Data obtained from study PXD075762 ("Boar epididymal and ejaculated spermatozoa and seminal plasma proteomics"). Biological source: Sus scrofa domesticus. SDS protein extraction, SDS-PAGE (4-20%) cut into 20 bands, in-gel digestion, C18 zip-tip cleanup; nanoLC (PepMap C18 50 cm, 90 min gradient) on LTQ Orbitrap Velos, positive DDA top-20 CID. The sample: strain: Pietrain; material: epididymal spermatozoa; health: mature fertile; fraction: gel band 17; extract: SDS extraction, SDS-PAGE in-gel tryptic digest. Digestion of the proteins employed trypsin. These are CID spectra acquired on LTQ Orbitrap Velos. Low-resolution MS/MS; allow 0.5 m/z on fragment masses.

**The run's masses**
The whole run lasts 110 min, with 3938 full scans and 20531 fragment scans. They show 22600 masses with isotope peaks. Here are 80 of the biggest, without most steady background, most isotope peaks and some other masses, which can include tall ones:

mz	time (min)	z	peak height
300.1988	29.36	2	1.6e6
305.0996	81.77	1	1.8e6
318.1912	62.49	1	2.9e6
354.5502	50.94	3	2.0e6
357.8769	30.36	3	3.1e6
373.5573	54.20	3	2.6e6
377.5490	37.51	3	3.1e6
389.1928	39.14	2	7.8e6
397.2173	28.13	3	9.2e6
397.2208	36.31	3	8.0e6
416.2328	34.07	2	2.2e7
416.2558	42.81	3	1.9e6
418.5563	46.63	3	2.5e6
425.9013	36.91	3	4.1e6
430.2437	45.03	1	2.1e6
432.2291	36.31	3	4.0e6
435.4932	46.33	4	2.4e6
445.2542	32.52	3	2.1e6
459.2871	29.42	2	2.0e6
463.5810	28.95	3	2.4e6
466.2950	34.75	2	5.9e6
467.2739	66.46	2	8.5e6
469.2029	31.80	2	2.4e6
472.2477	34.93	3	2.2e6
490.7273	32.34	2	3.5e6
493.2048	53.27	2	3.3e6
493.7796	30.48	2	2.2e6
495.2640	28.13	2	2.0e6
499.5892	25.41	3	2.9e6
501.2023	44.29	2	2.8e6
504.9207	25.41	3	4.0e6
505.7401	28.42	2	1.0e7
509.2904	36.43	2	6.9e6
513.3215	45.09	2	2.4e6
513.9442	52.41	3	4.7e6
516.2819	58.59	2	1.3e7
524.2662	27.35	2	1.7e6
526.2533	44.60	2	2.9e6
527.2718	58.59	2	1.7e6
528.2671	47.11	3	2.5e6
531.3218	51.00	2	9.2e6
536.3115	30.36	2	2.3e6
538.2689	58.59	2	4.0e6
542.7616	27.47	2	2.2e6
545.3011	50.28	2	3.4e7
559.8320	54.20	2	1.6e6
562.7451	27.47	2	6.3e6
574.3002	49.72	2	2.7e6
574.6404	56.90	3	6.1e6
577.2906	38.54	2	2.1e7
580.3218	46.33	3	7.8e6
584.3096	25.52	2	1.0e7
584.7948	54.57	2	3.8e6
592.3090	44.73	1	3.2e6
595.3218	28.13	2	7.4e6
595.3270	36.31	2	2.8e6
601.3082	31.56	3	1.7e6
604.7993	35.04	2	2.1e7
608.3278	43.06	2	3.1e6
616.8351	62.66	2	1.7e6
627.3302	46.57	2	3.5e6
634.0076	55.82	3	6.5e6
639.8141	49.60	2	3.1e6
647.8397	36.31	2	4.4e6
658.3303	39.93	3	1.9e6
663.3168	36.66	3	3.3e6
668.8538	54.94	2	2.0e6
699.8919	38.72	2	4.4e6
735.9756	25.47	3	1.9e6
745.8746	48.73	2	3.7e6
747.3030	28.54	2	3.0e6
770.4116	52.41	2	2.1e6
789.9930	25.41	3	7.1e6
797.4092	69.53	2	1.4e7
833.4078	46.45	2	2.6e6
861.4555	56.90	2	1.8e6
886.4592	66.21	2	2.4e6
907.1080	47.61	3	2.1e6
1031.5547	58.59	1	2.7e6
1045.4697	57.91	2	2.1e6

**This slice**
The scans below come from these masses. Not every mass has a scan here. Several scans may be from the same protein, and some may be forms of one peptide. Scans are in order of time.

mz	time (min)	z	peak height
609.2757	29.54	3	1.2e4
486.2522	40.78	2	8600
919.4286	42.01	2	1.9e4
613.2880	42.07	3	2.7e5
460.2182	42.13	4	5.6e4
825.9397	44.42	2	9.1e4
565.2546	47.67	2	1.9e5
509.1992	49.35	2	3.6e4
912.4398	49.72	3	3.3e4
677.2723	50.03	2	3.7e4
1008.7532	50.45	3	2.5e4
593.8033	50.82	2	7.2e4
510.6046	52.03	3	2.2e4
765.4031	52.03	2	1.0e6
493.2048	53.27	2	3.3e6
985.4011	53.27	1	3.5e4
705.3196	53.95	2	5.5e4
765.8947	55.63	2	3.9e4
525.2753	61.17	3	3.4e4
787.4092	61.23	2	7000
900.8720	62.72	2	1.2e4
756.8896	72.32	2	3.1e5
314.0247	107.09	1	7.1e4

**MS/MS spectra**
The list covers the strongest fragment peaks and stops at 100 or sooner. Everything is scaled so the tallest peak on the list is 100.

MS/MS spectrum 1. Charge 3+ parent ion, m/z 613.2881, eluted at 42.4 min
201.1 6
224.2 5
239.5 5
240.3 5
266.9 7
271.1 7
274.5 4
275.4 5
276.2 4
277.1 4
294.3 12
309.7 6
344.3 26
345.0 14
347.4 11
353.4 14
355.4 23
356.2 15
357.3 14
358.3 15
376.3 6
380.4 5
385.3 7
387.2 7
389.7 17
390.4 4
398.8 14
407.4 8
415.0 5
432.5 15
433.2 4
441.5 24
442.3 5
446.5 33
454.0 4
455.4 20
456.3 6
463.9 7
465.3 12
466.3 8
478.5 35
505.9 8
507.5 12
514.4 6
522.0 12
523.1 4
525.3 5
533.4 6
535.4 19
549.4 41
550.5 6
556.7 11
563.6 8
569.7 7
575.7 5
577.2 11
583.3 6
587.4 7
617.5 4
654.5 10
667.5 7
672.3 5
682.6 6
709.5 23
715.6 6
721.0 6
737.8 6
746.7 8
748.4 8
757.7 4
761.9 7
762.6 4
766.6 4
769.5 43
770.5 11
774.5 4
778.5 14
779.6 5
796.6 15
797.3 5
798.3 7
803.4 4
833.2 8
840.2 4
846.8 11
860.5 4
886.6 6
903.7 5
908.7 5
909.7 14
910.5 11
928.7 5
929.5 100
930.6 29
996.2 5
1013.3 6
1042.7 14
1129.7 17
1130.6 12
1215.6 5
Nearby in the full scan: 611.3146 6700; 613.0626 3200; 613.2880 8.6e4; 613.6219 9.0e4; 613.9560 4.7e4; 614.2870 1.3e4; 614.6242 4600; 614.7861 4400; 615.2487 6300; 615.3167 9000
Best match: RHLAAC[+57.0215]SLC[+57.0215]DFC[+57.0215]SLK
Confidence: 0.99
Marked peaks:
b5++: 275.4
b2: 294.3
y3: 347.4
b6++: 355.4
b7++: 398.8
b3: 407.4
b8-H2O++: 446.5
b8++: 455.4
y7++: 465.3
b4: 478.5
y4: 507.5
y8++: 522.0
b9++: 535.4
b5: 549.4
b5 M+1: 550.5
y5: 654.5
b6: 709.5
y6: 769.5
y6 M+1: 770.5
b7-H2O: 778.5
b7: 796.6
b14++: 846.8
b8: 909.7
y7: 929.5
y7 M+1: 930.6
y8: 1042.7
y9: 1129.7
y9 M+1: 1130.6

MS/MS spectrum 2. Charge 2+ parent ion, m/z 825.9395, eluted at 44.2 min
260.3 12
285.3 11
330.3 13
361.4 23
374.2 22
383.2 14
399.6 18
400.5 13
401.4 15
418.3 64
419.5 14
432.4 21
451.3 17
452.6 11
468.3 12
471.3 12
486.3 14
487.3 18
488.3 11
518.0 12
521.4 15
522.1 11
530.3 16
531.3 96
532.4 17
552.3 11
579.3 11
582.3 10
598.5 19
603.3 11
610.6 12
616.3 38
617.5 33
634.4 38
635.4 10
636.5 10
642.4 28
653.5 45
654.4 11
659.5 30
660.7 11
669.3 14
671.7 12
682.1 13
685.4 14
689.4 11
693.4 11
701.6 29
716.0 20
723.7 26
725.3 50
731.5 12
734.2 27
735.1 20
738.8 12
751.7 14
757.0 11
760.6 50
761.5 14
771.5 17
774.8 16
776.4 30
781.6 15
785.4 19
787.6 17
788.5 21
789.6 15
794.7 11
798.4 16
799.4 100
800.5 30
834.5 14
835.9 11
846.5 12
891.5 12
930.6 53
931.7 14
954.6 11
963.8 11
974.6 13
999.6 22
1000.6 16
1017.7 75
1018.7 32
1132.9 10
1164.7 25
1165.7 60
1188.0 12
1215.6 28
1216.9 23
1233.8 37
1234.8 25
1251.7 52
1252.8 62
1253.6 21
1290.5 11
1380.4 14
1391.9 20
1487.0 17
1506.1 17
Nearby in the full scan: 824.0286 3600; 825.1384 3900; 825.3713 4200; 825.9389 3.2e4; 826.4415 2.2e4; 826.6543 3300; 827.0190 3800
Best match: LASQSM[+15.9949]SIGTQIGTLK
Confidence: 0.99
Marked peaks:
y2: 260.3
y3: 361.4
y4: 418.3
y4 M+1: 419.5
b5: 487.3
y5: 531.3
y5 M+1: 532.4
b6-H2O: 616.3
b6: 634.4
b6 M+1: 635.4
y6-NH3: 642.4
y6: 659.5
y6 M+1: 660.7
a7: 693.4
y7: 760.6
y7 M+1: 761.5
b8: 834.5
b9: 891.5
y9: 930.6
y9 M+1: 931.7
b10-H2O: 974.6
y10: 1017.7
y10 M+1: 1018.7
y11: 1164.7
b12-H2O: 1215.6
b12: 1233.8
b12 M+1: 1234.8
y12: 1251.7
b14: 1391.9

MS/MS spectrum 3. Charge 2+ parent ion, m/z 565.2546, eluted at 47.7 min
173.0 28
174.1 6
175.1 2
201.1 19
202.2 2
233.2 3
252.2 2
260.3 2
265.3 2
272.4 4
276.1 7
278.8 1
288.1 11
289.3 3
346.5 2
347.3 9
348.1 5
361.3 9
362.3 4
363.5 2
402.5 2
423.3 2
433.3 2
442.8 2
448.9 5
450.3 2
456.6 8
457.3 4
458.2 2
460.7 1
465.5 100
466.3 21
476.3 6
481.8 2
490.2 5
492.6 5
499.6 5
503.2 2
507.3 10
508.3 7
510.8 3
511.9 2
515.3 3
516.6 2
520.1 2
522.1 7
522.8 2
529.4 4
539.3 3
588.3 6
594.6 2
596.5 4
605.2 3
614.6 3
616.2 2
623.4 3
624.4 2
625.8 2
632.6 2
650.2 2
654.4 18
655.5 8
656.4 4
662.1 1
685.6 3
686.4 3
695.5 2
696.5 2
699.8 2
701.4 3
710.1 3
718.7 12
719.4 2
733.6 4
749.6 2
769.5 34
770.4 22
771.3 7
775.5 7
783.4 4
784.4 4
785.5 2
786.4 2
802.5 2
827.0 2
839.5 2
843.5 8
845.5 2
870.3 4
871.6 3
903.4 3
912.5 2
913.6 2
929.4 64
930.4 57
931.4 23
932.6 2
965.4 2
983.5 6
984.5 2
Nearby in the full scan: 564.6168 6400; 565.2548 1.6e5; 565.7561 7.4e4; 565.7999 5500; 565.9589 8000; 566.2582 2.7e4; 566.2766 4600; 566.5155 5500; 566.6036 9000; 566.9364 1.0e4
Relative to scan 1, this peptide measures about 708.35 Da lighter. Recurring here: that scan's y3, y4, y5, y6, y7 and y7++. Moved by the same mass: scan 1's b8 to 201.1 (b2 here).
Best match: SLC[+57.0215]DFC[+57.0215]SLK
Confidence: 0.99
Marked peaks:
b2: 201.1
y3: 347.3
b3: 361.3
y7++: 465.5
b4: 476.3
y4: 507.3
b5-H2O: 605.2
b5: 623.4
y5: 654.4
y5 M+1: 655.5
y6: 769.5
y6 M+1: 770.4
b6: 783.4
b7: 870.3
y7: 929.4
b8: 983.5
b8 M+1: 984.5

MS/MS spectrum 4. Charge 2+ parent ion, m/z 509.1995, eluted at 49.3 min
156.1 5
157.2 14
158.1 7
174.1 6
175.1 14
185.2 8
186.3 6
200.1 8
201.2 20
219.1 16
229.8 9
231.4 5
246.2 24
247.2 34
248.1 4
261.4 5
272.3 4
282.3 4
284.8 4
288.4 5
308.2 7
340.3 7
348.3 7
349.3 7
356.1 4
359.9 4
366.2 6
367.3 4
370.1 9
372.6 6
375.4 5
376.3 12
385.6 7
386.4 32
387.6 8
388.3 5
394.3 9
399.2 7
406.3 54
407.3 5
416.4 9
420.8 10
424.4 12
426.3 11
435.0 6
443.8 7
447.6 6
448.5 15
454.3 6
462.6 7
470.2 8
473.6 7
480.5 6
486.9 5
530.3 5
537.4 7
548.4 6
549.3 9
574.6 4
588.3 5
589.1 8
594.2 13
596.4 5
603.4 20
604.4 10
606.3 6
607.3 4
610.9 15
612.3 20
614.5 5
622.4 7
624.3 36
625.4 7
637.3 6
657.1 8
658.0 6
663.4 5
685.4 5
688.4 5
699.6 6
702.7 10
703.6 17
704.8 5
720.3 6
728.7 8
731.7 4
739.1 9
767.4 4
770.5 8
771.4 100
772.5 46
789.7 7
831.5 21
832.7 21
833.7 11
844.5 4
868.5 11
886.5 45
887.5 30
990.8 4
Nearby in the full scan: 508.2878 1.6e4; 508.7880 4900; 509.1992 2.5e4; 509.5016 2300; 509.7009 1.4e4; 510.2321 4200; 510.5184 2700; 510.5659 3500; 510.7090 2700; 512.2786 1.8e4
Best match: MDFW[+31.9898]C[+57.0215]AR
Confidence: 0.90
Marked peaks:
y1-H2O: 157.2
y1: 175.1
a2: 219.1
y2: 246.2
b2: 247.2
a3: 366.2
b3-H2O: 376.3
y5++: 386.4
b3: 394.3
y3: 406.3
y3 M+1: 407.3
b4-H2O: 594.2
b4: 612.3
y4: 624.3
y4 M+1: 625.4
y5: 771.4
y5 M+1: 772.5
y6: 886.5
y6 M+1: 887.5

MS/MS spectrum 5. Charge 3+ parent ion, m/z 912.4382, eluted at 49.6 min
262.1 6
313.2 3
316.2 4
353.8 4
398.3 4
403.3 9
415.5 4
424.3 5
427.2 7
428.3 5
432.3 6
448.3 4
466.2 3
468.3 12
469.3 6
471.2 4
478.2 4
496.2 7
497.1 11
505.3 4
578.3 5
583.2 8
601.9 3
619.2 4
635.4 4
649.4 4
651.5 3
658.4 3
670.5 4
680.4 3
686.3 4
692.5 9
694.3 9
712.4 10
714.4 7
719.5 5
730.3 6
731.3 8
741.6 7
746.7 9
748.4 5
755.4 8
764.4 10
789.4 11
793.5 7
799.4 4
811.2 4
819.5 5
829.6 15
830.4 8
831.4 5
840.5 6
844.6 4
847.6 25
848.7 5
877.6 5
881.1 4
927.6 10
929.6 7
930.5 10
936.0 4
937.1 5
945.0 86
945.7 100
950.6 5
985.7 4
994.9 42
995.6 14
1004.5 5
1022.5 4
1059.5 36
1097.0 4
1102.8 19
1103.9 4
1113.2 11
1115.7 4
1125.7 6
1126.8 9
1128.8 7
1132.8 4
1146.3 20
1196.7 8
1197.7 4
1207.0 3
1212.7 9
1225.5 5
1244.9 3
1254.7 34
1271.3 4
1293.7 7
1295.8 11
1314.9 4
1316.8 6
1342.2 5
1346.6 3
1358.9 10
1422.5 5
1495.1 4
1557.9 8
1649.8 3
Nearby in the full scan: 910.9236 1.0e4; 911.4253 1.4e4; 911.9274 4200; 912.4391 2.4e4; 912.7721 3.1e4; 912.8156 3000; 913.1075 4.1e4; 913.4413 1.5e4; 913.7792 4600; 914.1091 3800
Best match: EVDTSSEVP[+15.9949]ITTM[+15.9949]TSPVSSHITATGR
Confidence: 0.45
Next best: EVDTSSEVPITTM[+15.9949]TSP[+15.9949]VSSHITATGR (confidence 0.10); EVDTSSEVPITTM[+15.9949]TSPVSSH[+15.9949]ITATGR (confidence 0.05)
The peaks do not settle the modification site.
Marked peaks (best match):
b4-H2O: 427.2
y5: 505.3
b6: 619.2
b7-H2O: 730.3
y14++ or b7-NH3: 731.3
b7: 748.4
y7: 755.4
y22+++: 764.4
b8: 847.6
b8 M+1: 848.7
y9: 929.6
y18++: 945.0
y19++: 994.9
y21++: 1102.8
y11: 1125.7
y22++: 1146.3
y23++: 1196.7
y12: 1212.7
b13: 1422.5

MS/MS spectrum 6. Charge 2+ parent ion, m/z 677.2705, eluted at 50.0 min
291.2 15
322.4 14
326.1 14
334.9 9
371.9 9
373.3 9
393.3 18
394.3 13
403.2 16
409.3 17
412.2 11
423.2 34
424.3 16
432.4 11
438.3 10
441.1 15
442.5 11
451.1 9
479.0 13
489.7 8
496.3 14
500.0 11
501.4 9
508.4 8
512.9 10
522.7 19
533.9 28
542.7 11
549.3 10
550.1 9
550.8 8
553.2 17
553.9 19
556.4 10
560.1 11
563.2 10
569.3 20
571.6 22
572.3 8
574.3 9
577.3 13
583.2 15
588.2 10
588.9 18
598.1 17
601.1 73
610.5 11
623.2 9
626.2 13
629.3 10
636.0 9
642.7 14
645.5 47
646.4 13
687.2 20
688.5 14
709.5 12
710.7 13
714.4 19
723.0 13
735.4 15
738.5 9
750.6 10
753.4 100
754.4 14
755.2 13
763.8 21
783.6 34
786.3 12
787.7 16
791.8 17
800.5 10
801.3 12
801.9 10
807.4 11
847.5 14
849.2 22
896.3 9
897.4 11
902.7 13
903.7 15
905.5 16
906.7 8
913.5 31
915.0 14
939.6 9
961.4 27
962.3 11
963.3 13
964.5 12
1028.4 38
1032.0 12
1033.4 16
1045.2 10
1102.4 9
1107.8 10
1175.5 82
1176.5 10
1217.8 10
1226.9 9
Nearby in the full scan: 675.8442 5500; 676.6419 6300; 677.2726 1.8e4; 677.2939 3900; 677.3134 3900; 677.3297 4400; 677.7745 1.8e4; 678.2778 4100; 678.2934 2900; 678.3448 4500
Best match: HLAAC[+57.0215]SLC[+57.0215]DFC[+57.0215]
Confidence: 0.99
Marked peaks:
b3: 322.4
b4: 393.3
y3-H2O: 423.2
y4-H2O: 583.2
y4: 601.1
y5: 714.4
b7-H2O: 735.4
b7: 753.4
b7 M+1: 754.4
y6: 801.3
b8: 913.5
y7: 961.4
y7 M+1: 962.3
b9: 1028.4
b10: 1175.5
b10 M+1: 1176.5

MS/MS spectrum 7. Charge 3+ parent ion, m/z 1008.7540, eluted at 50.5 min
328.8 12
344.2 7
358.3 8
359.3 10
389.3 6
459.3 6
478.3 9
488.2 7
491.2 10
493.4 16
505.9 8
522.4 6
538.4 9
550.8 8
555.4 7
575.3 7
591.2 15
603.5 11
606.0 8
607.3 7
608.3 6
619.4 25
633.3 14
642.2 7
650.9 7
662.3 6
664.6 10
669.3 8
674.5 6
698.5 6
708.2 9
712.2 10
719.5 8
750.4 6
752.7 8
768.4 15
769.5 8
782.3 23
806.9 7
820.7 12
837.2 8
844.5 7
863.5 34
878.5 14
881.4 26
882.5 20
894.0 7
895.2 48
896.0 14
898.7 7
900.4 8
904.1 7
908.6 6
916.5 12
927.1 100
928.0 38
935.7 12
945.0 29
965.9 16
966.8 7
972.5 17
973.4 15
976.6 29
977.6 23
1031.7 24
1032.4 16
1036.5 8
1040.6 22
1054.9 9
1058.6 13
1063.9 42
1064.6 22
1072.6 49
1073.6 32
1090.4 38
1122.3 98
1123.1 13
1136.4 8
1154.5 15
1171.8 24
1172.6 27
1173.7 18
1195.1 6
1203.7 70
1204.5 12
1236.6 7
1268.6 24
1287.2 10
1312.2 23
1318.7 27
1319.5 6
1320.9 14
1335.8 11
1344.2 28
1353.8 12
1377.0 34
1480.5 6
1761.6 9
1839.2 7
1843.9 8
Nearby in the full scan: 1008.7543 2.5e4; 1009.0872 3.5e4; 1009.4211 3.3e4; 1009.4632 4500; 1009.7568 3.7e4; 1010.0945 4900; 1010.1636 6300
Best match: IC[+57.0215]DTEYVQYPNYC[+57.0215]AFKSQQC[+57.0215]MM[+31.9898]R
Confidence: 0.20
Next best: IC[+57.0215]DTEYVQYPNYC[+57.0215]AFKSQQC[+57.0215]M[+31.9898]MR (confidence 0.15)
The peaks do not settle the modification site.
Marked peaks (best match):
b3: 389.3
y8++: 550.8
b5: 619.4
b6: 782.3
b7-H2O: 863.5
y13++: 878.5
b7: 881.4
y14++: 927.1
y7: 972.5
y16++: 1072.6
y17++: 1122.3
b9-H2O: 1154.5
b9: 1172.6
b9 M+1: 1173.7
y18++: 1203.7
y10 or y20++: 1318.7
b21++: 1344.2

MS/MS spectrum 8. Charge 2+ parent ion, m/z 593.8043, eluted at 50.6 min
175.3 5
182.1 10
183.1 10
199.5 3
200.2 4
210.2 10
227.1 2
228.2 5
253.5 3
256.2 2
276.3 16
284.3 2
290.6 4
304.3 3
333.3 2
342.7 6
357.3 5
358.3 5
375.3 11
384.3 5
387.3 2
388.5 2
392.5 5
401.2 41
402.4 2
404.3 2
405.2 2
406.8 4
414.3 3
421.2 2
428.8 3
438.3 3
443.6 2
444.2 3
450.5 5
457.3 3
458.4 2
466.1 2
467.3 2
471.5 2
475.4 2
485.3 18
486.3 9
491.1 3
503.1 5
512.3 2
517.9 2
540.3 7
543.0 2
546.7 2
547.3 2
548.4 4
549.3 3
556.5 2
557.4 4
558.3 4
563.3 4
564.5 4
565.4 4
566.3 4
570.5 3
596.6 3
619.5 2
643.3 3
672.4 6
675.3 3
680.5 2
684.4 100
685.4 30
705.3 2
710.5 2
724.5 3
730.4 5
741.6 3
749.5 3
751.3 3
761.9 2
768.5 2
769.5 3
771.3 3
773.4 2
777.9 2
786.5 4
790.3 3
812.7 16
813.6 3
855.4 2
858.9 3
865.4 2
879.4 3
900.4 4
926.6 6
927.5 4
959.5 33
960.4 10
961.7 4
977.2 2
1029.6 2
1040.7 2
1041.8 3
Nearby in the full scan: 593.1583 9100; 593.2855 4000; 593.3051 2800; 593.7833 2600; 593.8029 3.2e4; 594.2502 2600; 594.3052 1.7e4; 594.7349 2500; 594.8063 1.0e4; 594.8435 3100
Best match: QVFQPWPER
Confidence: 0.99
Marked peaks:
a2: 200.2
b2-H2O: 210.2
b2: 228.2
b3: 375.3
y3: 401.2
y3 M+1: 402.4
b4-H2O: 485.3
y5: 684.4
y5 M+1: 685.4
b6: 786.5
b7-H2O: 865.4
y7: 959.5
y7 M+1: 960.4

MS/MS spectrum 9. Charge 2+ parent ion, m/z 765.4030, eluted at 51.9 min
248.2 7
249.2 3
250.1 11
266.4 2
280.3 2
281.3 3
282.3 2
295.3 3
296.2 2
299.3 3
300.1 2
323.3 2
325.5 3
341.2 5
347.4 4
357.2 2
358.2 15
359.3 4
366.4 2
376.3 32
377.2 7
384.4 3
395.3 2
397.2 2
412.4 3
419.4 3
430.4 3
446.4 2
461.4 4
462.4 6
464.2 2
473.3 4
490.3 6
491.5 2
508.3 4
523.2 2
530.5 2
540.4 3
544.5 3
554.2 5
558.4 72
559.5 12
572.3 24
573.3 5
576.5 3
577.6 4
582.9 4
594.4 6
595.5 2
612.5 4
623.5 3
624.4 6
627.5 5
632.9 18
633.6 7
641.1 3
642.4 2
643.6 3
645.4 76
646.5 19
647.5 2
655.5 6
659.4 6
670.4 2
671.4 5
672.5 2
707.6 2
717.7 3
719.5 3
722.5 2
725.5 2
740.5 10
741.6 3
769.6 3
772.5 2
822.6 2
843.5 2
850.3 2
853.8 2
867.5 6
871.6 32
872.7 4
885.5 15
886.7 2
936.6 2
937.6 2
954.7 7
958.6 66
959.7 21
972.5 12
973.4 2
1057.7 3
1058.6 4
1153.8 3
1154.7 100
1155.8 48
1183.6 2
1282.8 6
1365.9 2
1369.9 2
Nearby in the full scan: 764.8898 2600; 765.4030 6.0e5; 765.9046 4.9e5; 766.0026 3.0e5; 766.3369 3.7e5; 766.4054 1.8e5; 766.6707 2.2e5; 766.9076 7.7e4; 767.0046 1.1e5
Best match: C[+57.0215]SQPVSILSPNSLK
Confidence: 0.99
Marked peaks:
b2: 248.2
y3: 347.4
b3-H2O: 358.2
b3-H2O M+1: 359.3
b3: 376.3
b3 M+1: 377.2
y4: 461.4
b4: 473.3
y5-H2O: 540.4
b5-H2O: 554.2
y5: 558.4
y5 M+1: 559.5
b5: 572.3
b5 M+1: 573.3
y6-H2O: 627.5
y12-H2O++: 632.9
y6: 645.4
y6 M+1: 646.5
b6: 659.4
y7-H2O: 740.5
y7-H2O M+1: 741.6
b7: 772.5
b8-H2O: 867.5
y8: 871.6
y8 M+1: 872.7
b8: 885.5
b8 M+1: 886.7
y9: 958.6
y9 M+1: 959.7
b9: 972.5
b9 M+1: 973.4
y10: 1057.7
y11: 1154.7
y11 M+1: 1155.8
b11: 1183.6
y12: 1282.8

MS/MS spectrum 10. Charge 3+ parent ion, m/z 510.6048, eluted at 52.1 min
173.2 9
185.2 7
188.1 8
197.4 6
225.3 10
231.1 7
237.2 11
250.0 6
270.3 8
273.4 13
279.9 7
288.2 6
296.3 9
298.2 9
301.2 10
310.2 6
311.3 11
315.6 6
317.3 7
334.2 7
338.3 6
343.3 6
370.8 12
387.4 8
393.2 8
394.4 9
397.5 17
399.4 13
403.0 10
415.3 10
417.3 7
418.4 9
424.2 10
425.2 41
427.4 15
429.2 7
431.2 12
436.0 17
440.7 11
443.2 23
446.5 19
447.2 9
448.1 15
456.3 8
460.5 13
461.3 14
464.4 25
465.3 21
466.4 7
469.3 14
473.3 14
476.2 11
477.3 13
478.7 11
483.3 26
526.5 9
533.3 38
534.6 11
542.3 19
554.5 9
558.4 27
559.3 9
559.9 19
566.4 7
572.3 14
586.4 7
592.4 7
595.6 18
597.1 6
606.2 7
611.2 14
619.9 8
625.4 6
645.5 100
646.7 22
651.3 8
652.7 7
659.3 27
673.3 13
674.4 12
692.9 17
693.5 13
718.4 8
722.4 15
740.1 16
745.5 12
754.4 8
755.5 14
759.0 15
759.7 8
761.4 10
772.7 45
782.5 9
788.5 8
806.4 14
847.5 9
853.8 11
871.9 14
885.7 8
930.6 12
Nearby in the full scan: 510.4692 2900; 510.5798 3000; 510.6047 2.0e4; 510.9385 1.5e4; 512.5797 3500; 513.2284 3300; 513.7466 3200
The same neutral mass as scan 9, in a different charge state and at about the same time. Recurring here: that scan's b4, b5, b6, b7, b8, y4, y5 and y6.
Best match: C[+57.0215]SQPVSILSPNSLK
Confidence: 0.99
Marked peaks:
y5++: 279.9
y4: 461.3
b4: 473.3
y5: 558.4
y5 M+1: 559.3
b5: 572.3
b11++: 592.4
y6: 645.5
y6 M+1: 646.7
b6: 659.3
b7-H2O: 754.4
b7: 772.7
b8: 885.7

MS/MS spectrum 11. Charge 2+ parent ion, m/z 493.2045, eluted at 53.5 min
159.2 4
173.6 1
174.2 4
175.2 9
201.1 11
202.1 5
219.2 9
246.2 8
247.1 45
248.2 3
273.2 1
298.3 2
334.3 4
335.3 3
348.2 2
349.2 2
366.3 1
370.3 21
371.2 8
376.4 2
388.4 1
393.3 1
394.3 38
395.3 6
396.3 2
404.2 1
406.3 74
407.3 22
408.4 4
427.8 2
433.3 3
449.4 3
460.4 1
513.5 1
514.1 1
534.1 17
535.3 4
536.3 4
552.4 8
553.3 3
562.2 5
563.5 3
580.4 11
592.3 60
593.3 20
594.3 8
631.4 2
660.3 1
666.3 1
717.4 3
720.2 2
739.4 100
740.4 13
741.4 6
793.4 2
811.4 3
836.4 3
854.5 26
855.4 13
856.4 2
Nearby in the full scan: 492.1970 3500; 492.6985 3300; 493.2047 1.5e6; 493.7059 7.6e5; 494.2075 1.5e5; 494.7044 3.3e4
Relative to scan 4, this peptide measures about 31.99 Da lighter. Recurring here: scan 4's b2, b3, y1, y2 and y3. Moved by the same mass, divided by the ion's charge: that scan's b4 to 580.4, y4 to 592.3, y5 to 739.4, y5++ to 370.3, y6 to 854.5.
Best match: MDFWC[+57.0215]AR
Confidence: 0.99
Marked peaks:
immonium W: 159.2
y1: 175.2
a2: 219.2
y2: 246.2
b2: 247.1
y5++: 370.3
b3: 394.3
b3 M+1: 395.3
y3: 406.3
y3 M+1: 407.3
a4: 552.4
b4-H2O: 562.2
b4: 580.4
y4: 592.3
y4 M+1: 593.3
y5: 739.4
b5: 740.4
b5 M+1: 741.4
b6-H2O: 793.4
b6: 811.4
y6-H2O: 836.4
y6: 854.5
y6 M+1: 855.4

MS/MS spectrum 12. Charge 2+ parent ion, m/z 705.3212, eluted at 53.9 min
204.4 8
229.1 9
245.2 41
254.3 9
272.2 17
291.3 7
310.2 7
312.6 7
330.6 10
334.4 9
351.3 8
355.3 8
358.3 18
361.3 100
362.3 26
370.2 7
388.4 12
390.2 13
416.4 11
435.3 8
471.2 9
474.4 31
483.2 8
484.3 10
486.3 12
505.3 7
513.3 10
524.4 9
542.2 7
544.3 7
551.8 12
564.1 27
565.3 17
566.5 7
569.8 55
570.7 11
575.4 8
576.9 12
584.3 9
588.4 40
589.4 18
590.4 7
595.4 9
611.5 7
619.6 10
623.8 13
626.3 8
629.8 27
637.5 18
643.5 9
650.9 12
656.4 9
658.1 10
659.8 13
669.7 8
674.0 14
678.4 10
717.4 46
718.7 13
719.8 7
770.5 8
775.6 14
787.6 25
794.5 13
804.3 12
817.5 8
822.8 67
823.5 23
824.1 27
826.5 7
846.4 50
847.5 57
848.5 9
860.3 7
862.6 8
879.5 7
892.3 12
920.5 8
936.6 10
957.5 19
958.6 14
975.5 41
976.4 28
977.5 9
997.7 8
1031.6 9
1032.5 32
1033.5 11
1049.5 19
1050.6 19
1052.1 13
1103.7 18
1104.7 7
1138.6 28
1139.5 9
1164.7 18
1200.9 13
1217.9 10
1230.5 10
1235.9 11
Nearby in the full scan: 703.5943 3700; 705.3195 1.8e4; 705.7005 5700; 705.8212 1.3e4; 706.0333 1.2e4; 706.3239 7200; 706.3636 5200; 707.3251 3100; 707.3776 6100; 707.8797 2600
Best match: GDVYEEENIWR
Confidence: 0.99
Marked peaks:
b3: 272.2
y2: 361.3
y2 M+1: 362.3
b4: 435.3
y3: 474.4
y8++: 569.8
y4: 588.4
y4 M+1: 589.4
y5: 717.4
b7-H2O: 804.3
y6: 846.4
y7-H2O: 957.5
y7-H2O M+1: 958.6
y7: 975.5
y7 M+1: 976.4
b9: 1049.5
y8: 1138.6
y8 M+1: 1139.5

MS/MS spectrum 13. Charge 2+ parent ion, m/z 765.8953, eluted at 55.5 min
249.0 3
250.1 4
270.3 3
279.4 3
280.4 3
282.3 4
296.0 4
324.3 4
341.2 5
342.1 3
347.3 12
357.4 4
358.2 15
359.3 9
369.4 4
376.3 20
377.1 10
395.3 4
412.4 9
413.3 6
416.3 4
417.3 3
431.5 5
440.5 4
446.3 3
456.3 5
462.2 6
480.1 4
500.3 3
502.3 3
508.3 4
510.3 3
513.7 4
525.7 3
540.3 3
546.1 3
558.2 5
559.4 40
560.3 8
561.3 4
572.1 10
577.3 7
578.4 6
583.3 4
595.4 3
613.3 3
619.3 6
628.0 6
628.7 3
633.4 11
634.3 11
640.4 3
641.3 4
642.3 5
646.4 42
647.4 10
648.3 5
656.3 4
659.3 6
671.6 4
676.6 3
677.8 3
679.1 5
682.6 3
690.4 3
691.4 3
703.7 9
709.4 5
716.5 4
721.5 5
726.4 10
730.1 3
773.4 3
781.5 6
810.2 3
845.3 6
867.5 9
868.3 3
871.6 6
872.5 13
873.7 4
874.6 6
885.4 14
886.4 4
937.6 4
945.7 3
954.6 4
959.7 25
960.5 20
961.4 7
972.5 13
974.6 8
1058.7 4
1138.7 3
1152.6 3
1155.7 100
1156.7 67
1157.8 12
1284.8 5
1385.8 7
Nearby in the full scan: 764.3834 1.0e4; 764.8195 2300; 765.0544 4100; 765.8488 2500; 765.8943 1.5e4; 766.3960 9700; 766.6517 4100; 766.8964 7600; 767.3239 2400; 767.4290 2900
Compared with scan 10, the neutral mass is about 0.98 Da heavier. Recurring here: scan 10's b5, b6 and b8.
Best match: C[+57.0215]SQPVSILSPN[+0.9840]SLK
Confidence: 0.98
Marked peaks:
y3: 347.3
b3-H2O: 358.2
b3: 376.3
y5: 559.4
y5 M+1: 560.3
b5: 572.1
y12-H2O++: 633.4
b6-H2O: 641.3
y6: 646.4
y6 M+1: 647.4
b6: 659.3
b8-H2O: 867.5
b8-H2O M+1: 868.3
y8: 872.5
y8 M+1: 873.7
b8: 885.4
b8 M+1: 886.4
b9-H2O: 954.6
y9: 959.7
b9: 972.5
y10: 1058.7
y11-NH3: 1138.7
y11: 1155.7
y11 M+1: 1156.7

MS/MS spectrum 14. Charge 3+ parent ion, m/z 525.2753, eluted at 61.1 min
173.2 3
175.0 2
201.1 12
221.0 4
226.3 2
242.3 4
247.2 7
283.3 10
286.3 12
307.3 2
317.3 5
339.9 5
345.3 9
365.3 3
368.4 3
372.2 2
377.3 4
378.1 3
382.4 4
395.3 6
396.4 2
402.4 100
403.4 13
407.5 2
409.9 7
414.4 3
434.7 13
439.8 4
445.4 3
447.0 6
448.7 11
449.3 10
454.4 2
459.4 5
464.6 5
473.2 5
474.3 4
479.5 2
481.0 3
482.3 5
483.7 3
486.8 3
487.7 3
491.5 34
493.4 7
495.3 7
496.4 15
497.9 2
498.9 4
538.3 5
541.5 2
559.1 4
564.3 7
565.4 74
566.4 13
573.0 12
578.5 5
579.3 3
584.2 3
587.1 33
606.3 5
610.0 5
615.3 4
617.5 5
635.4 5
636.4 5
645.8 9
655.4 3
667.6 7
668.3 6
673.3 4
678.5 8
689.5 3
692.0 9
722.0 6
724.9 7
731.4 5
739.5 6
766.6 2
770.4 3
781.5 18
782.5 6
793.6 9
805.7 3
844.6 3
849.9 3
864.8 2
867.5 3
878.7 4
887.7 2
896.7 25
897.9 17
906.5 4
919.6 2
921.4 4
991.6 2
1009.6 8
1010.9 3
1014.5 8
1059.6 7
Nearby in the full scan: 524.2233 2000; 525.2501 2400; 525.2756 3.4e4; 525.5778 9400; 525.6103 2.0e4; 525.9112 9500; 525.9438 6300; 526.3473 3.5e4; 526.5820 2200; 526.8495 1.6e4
Best match: SGRFYGLDLYGGLR
Confidence: 0.99
Marked peaks:
b3-H2O or y5++: 283.3
y3: 345.3
y4: 402.4
y4 M+1: 403.4
b8++: 448.7
y9++: 482.3
b9-H2O++ or y13+++: 496.4
y5: 565.4
y5 M+1: 566.4
b10++: 587.1
b6: 668.3
y6: 678.5
b7: 781.5
b7 M+1: 782.5
y7: 793.6
b8: 896.7
b9-H2O: 991.6
b9: 1009.6

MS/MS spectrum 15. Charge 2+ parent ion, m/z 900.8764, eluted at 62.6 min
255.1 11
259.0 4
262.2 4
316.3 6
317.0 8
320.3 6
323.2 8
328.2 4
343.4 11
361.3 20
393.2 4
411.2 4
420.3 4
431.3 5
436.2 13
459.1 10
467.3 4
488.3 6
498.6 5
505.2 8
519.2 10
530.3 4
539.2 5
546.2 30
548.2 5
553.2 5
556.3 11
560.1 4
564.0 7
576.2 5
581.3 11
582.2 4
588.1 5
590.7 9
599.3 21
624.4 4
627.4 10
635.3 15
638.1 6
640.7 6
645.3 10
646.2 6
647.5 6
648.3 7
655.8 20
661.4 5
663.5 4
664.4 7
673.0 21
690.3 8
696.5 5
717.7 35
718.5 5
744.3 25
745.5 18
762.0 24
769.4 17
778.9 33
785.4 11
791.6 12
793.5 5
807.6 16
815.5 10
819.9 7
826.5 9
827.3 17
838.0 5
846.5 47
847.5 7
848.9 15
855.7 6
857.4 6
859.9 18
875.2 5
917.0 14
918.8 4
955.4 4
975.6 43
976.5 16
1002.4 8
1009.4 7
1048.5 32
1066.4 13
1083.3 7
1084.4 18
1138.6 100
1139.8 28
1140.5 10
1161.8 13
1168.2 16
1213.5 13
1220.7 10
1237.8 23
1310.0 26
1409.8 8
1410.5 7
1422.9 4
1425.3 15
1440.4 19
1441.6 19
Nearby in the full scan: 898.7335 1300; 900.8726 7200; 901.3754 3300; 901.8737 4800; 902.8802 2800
Against scan 12, this peptide measures about 391.11 Da heavier. Recurring here: scan 12's y2, y5, y6, y7 and y8. Moved by the same mass: that scan's b3 to 663.5 (b6 here), b4 to 826.5 (b7 here).
Best match: DEM[+15.9949]GDVYEEENIWR
Confidence: 0.99
Marked peaks:
y2-H2O: 343.4
y2: 361.3
b4-H2O: 431.3
b5-H2O: 546.2
a6: 635.3
b6-H2O: 645.3
b6-H2O M+1: 646.2
b6: 663.5
y5: 717.7
y12++: 778.9
b7: 826.5
y6: 846.5
y6 M+1: 847.5
b8: 955.4
y7: 975.6
y7 M+1: 976.5
b9-H2O: 1066.4
b9: 1084.4
y8: 1138.6
y8 M+1: 1139.8
b10: 1213.5
y9-NH3: 1220.7
y9: 1237.8
y11: 1409.8

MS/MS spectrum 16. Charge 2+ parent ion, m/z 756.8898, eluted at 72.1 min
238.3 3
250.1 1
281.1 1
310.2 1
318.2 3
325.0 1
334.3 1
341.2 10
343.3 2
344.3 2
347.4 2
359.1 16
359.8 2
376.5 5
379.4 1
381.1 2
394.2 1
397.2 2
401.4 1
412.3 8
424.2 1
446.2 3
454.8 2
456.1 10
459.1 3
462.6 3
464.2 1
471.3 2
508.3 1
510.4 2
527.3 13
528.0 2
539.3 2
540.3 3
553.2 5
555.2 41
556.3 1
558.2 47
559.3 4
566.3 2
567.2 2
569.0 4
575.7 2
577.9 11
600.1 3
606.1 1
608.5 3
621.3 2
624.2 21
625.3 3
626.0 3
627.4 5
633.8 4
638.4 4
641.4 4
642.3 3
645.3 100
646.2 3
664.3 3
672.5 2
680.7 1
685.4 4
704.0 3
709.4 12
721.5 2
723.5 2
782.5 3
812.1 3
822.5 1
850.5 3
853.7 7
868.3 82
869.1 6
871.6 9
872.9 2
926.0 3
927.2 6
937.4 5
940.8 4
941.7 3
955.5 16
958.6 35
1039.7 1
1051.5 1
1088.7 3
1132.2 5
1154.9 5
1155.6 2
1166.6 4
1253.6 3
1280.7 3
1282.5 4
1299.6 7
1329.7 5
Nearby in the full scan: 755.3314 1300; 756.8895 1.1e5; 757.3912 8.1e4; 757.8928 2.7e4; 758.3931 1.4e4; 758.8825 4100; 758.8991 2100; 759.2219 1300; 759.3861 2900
Relative to scan 9, the neutral mass is about 17.03 Da lighter. Shared peaks include that scan's y5, y6, y8 and y9. Moved by the same mass: that scan's b3 to 359.1, b4 to 456.1, b5 to 555.2, b8 to 868.3, b9 to 955.5.
Best match: C[+39.9949]SQPVSILSPNSLK
Confidence: 0.90
Marked peaks:
b3-H2O: 341.2
b3: 359.1
b4: 456.1
a5: 527.3
y5-H2O: 540.3
b5: 555.2
b5 M+1: 556.3
y5: 558.2
y5 M+1: 559.3
y11++: 577.9
b6-H2O: 624.2
y6-H2O: 627.4
y6: 645.3
y6 M+1: 646.2
y13++: 685.4
b8-H2O: 850.5
b8: 868.3
y8: 871.6
b9-H2O: 937.4
b9: 955.5
y9: 958.6
b11: 1166.6
b12: 1253.6

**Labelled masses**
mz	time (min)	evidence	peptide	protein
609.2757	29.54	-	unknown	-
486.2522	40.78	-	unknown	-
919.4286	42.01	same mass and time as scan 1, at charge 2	RHLAAC[+57.0215]SLC[+57.0215]DFC[+57.0215]SLK	ACRBP
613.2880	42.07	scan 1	RHLAAC[+57.0215]SLC[+57.0215]DFC[+57.0215]SLK	ACRBP
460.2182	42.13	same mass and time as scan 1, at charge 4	RHLAAC[+57.0215]SLC[+57.0215]DFC[+57.0215]SLK	ACRBP
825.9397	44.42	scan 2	LASQSM[+15.9949]SIGTQIGTLK	ACRBP
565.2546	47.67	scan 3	SLC[+57.0215]DFC[+57.0215]SLK	ACRBP
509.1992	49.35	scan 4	MDFW[+31.9898]C[+57.0215]AR	ACRBP
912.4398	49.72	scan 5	EVDTSSEVP[+15.9949]ITTM[+15.9949]TSPVSSHITATGR (only a guess)	ACRBP, if the peptide is right
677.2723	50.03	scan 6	HLAAC[+57.0215]SLC[+57.0215]DFC[+57.0215]	ACRBP
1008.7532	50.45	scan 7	IC[+57.0215]DTEYVQYPNYC[+57.0215]AFKSQQC[+57.0215]MM[+31.9898]R (only a guess)	ACRBP, if the peptide is right
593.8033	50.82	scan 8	QVFQPWPER	ACRBP
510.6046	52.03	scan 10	C[+57.0215]SQPVSILSPNSLK	ACRBP
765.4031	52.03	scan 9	C[+57.0215]SQPVSILSPNSLK	ACRBP
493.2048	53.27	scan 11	MDFWC[+57.0215]AR	ACRBP
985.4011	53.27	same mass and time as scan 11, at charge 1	MDFWC[+57.0215]AR	ACRBP
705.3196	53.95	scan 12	GDVYEEENIWR	ACRBP
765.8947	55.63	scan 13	C[+57.0215]SQPVSILSPN[+0.9840]SLK	ACRBP
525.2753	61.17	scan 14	SGRFYGLDLYGGLR	ACRBP
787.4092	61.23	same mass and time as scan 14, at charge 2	SGRFYGLDLYGGLR	ACRBP
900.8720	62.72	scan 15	DEM[+15.9949]GDVYEEENIWR	ACRBP
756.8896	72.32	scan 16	C[+39.9949]SQPVSILSPNSLK	ACRBP
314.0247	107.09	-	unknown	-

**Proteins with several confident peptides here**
- Scans 1, 2, 3, 4, 6, 8, 9, 10, 11, 12, 13, 14, 15 and 16: 10 peptides of Acrosin-binding protein (ACRBP, Q29016). These scans cover residues 123-136, 163-171, 292-305, 363-377 and 405-441 of its 539 residues. Scans 5 and 7 may belong here too.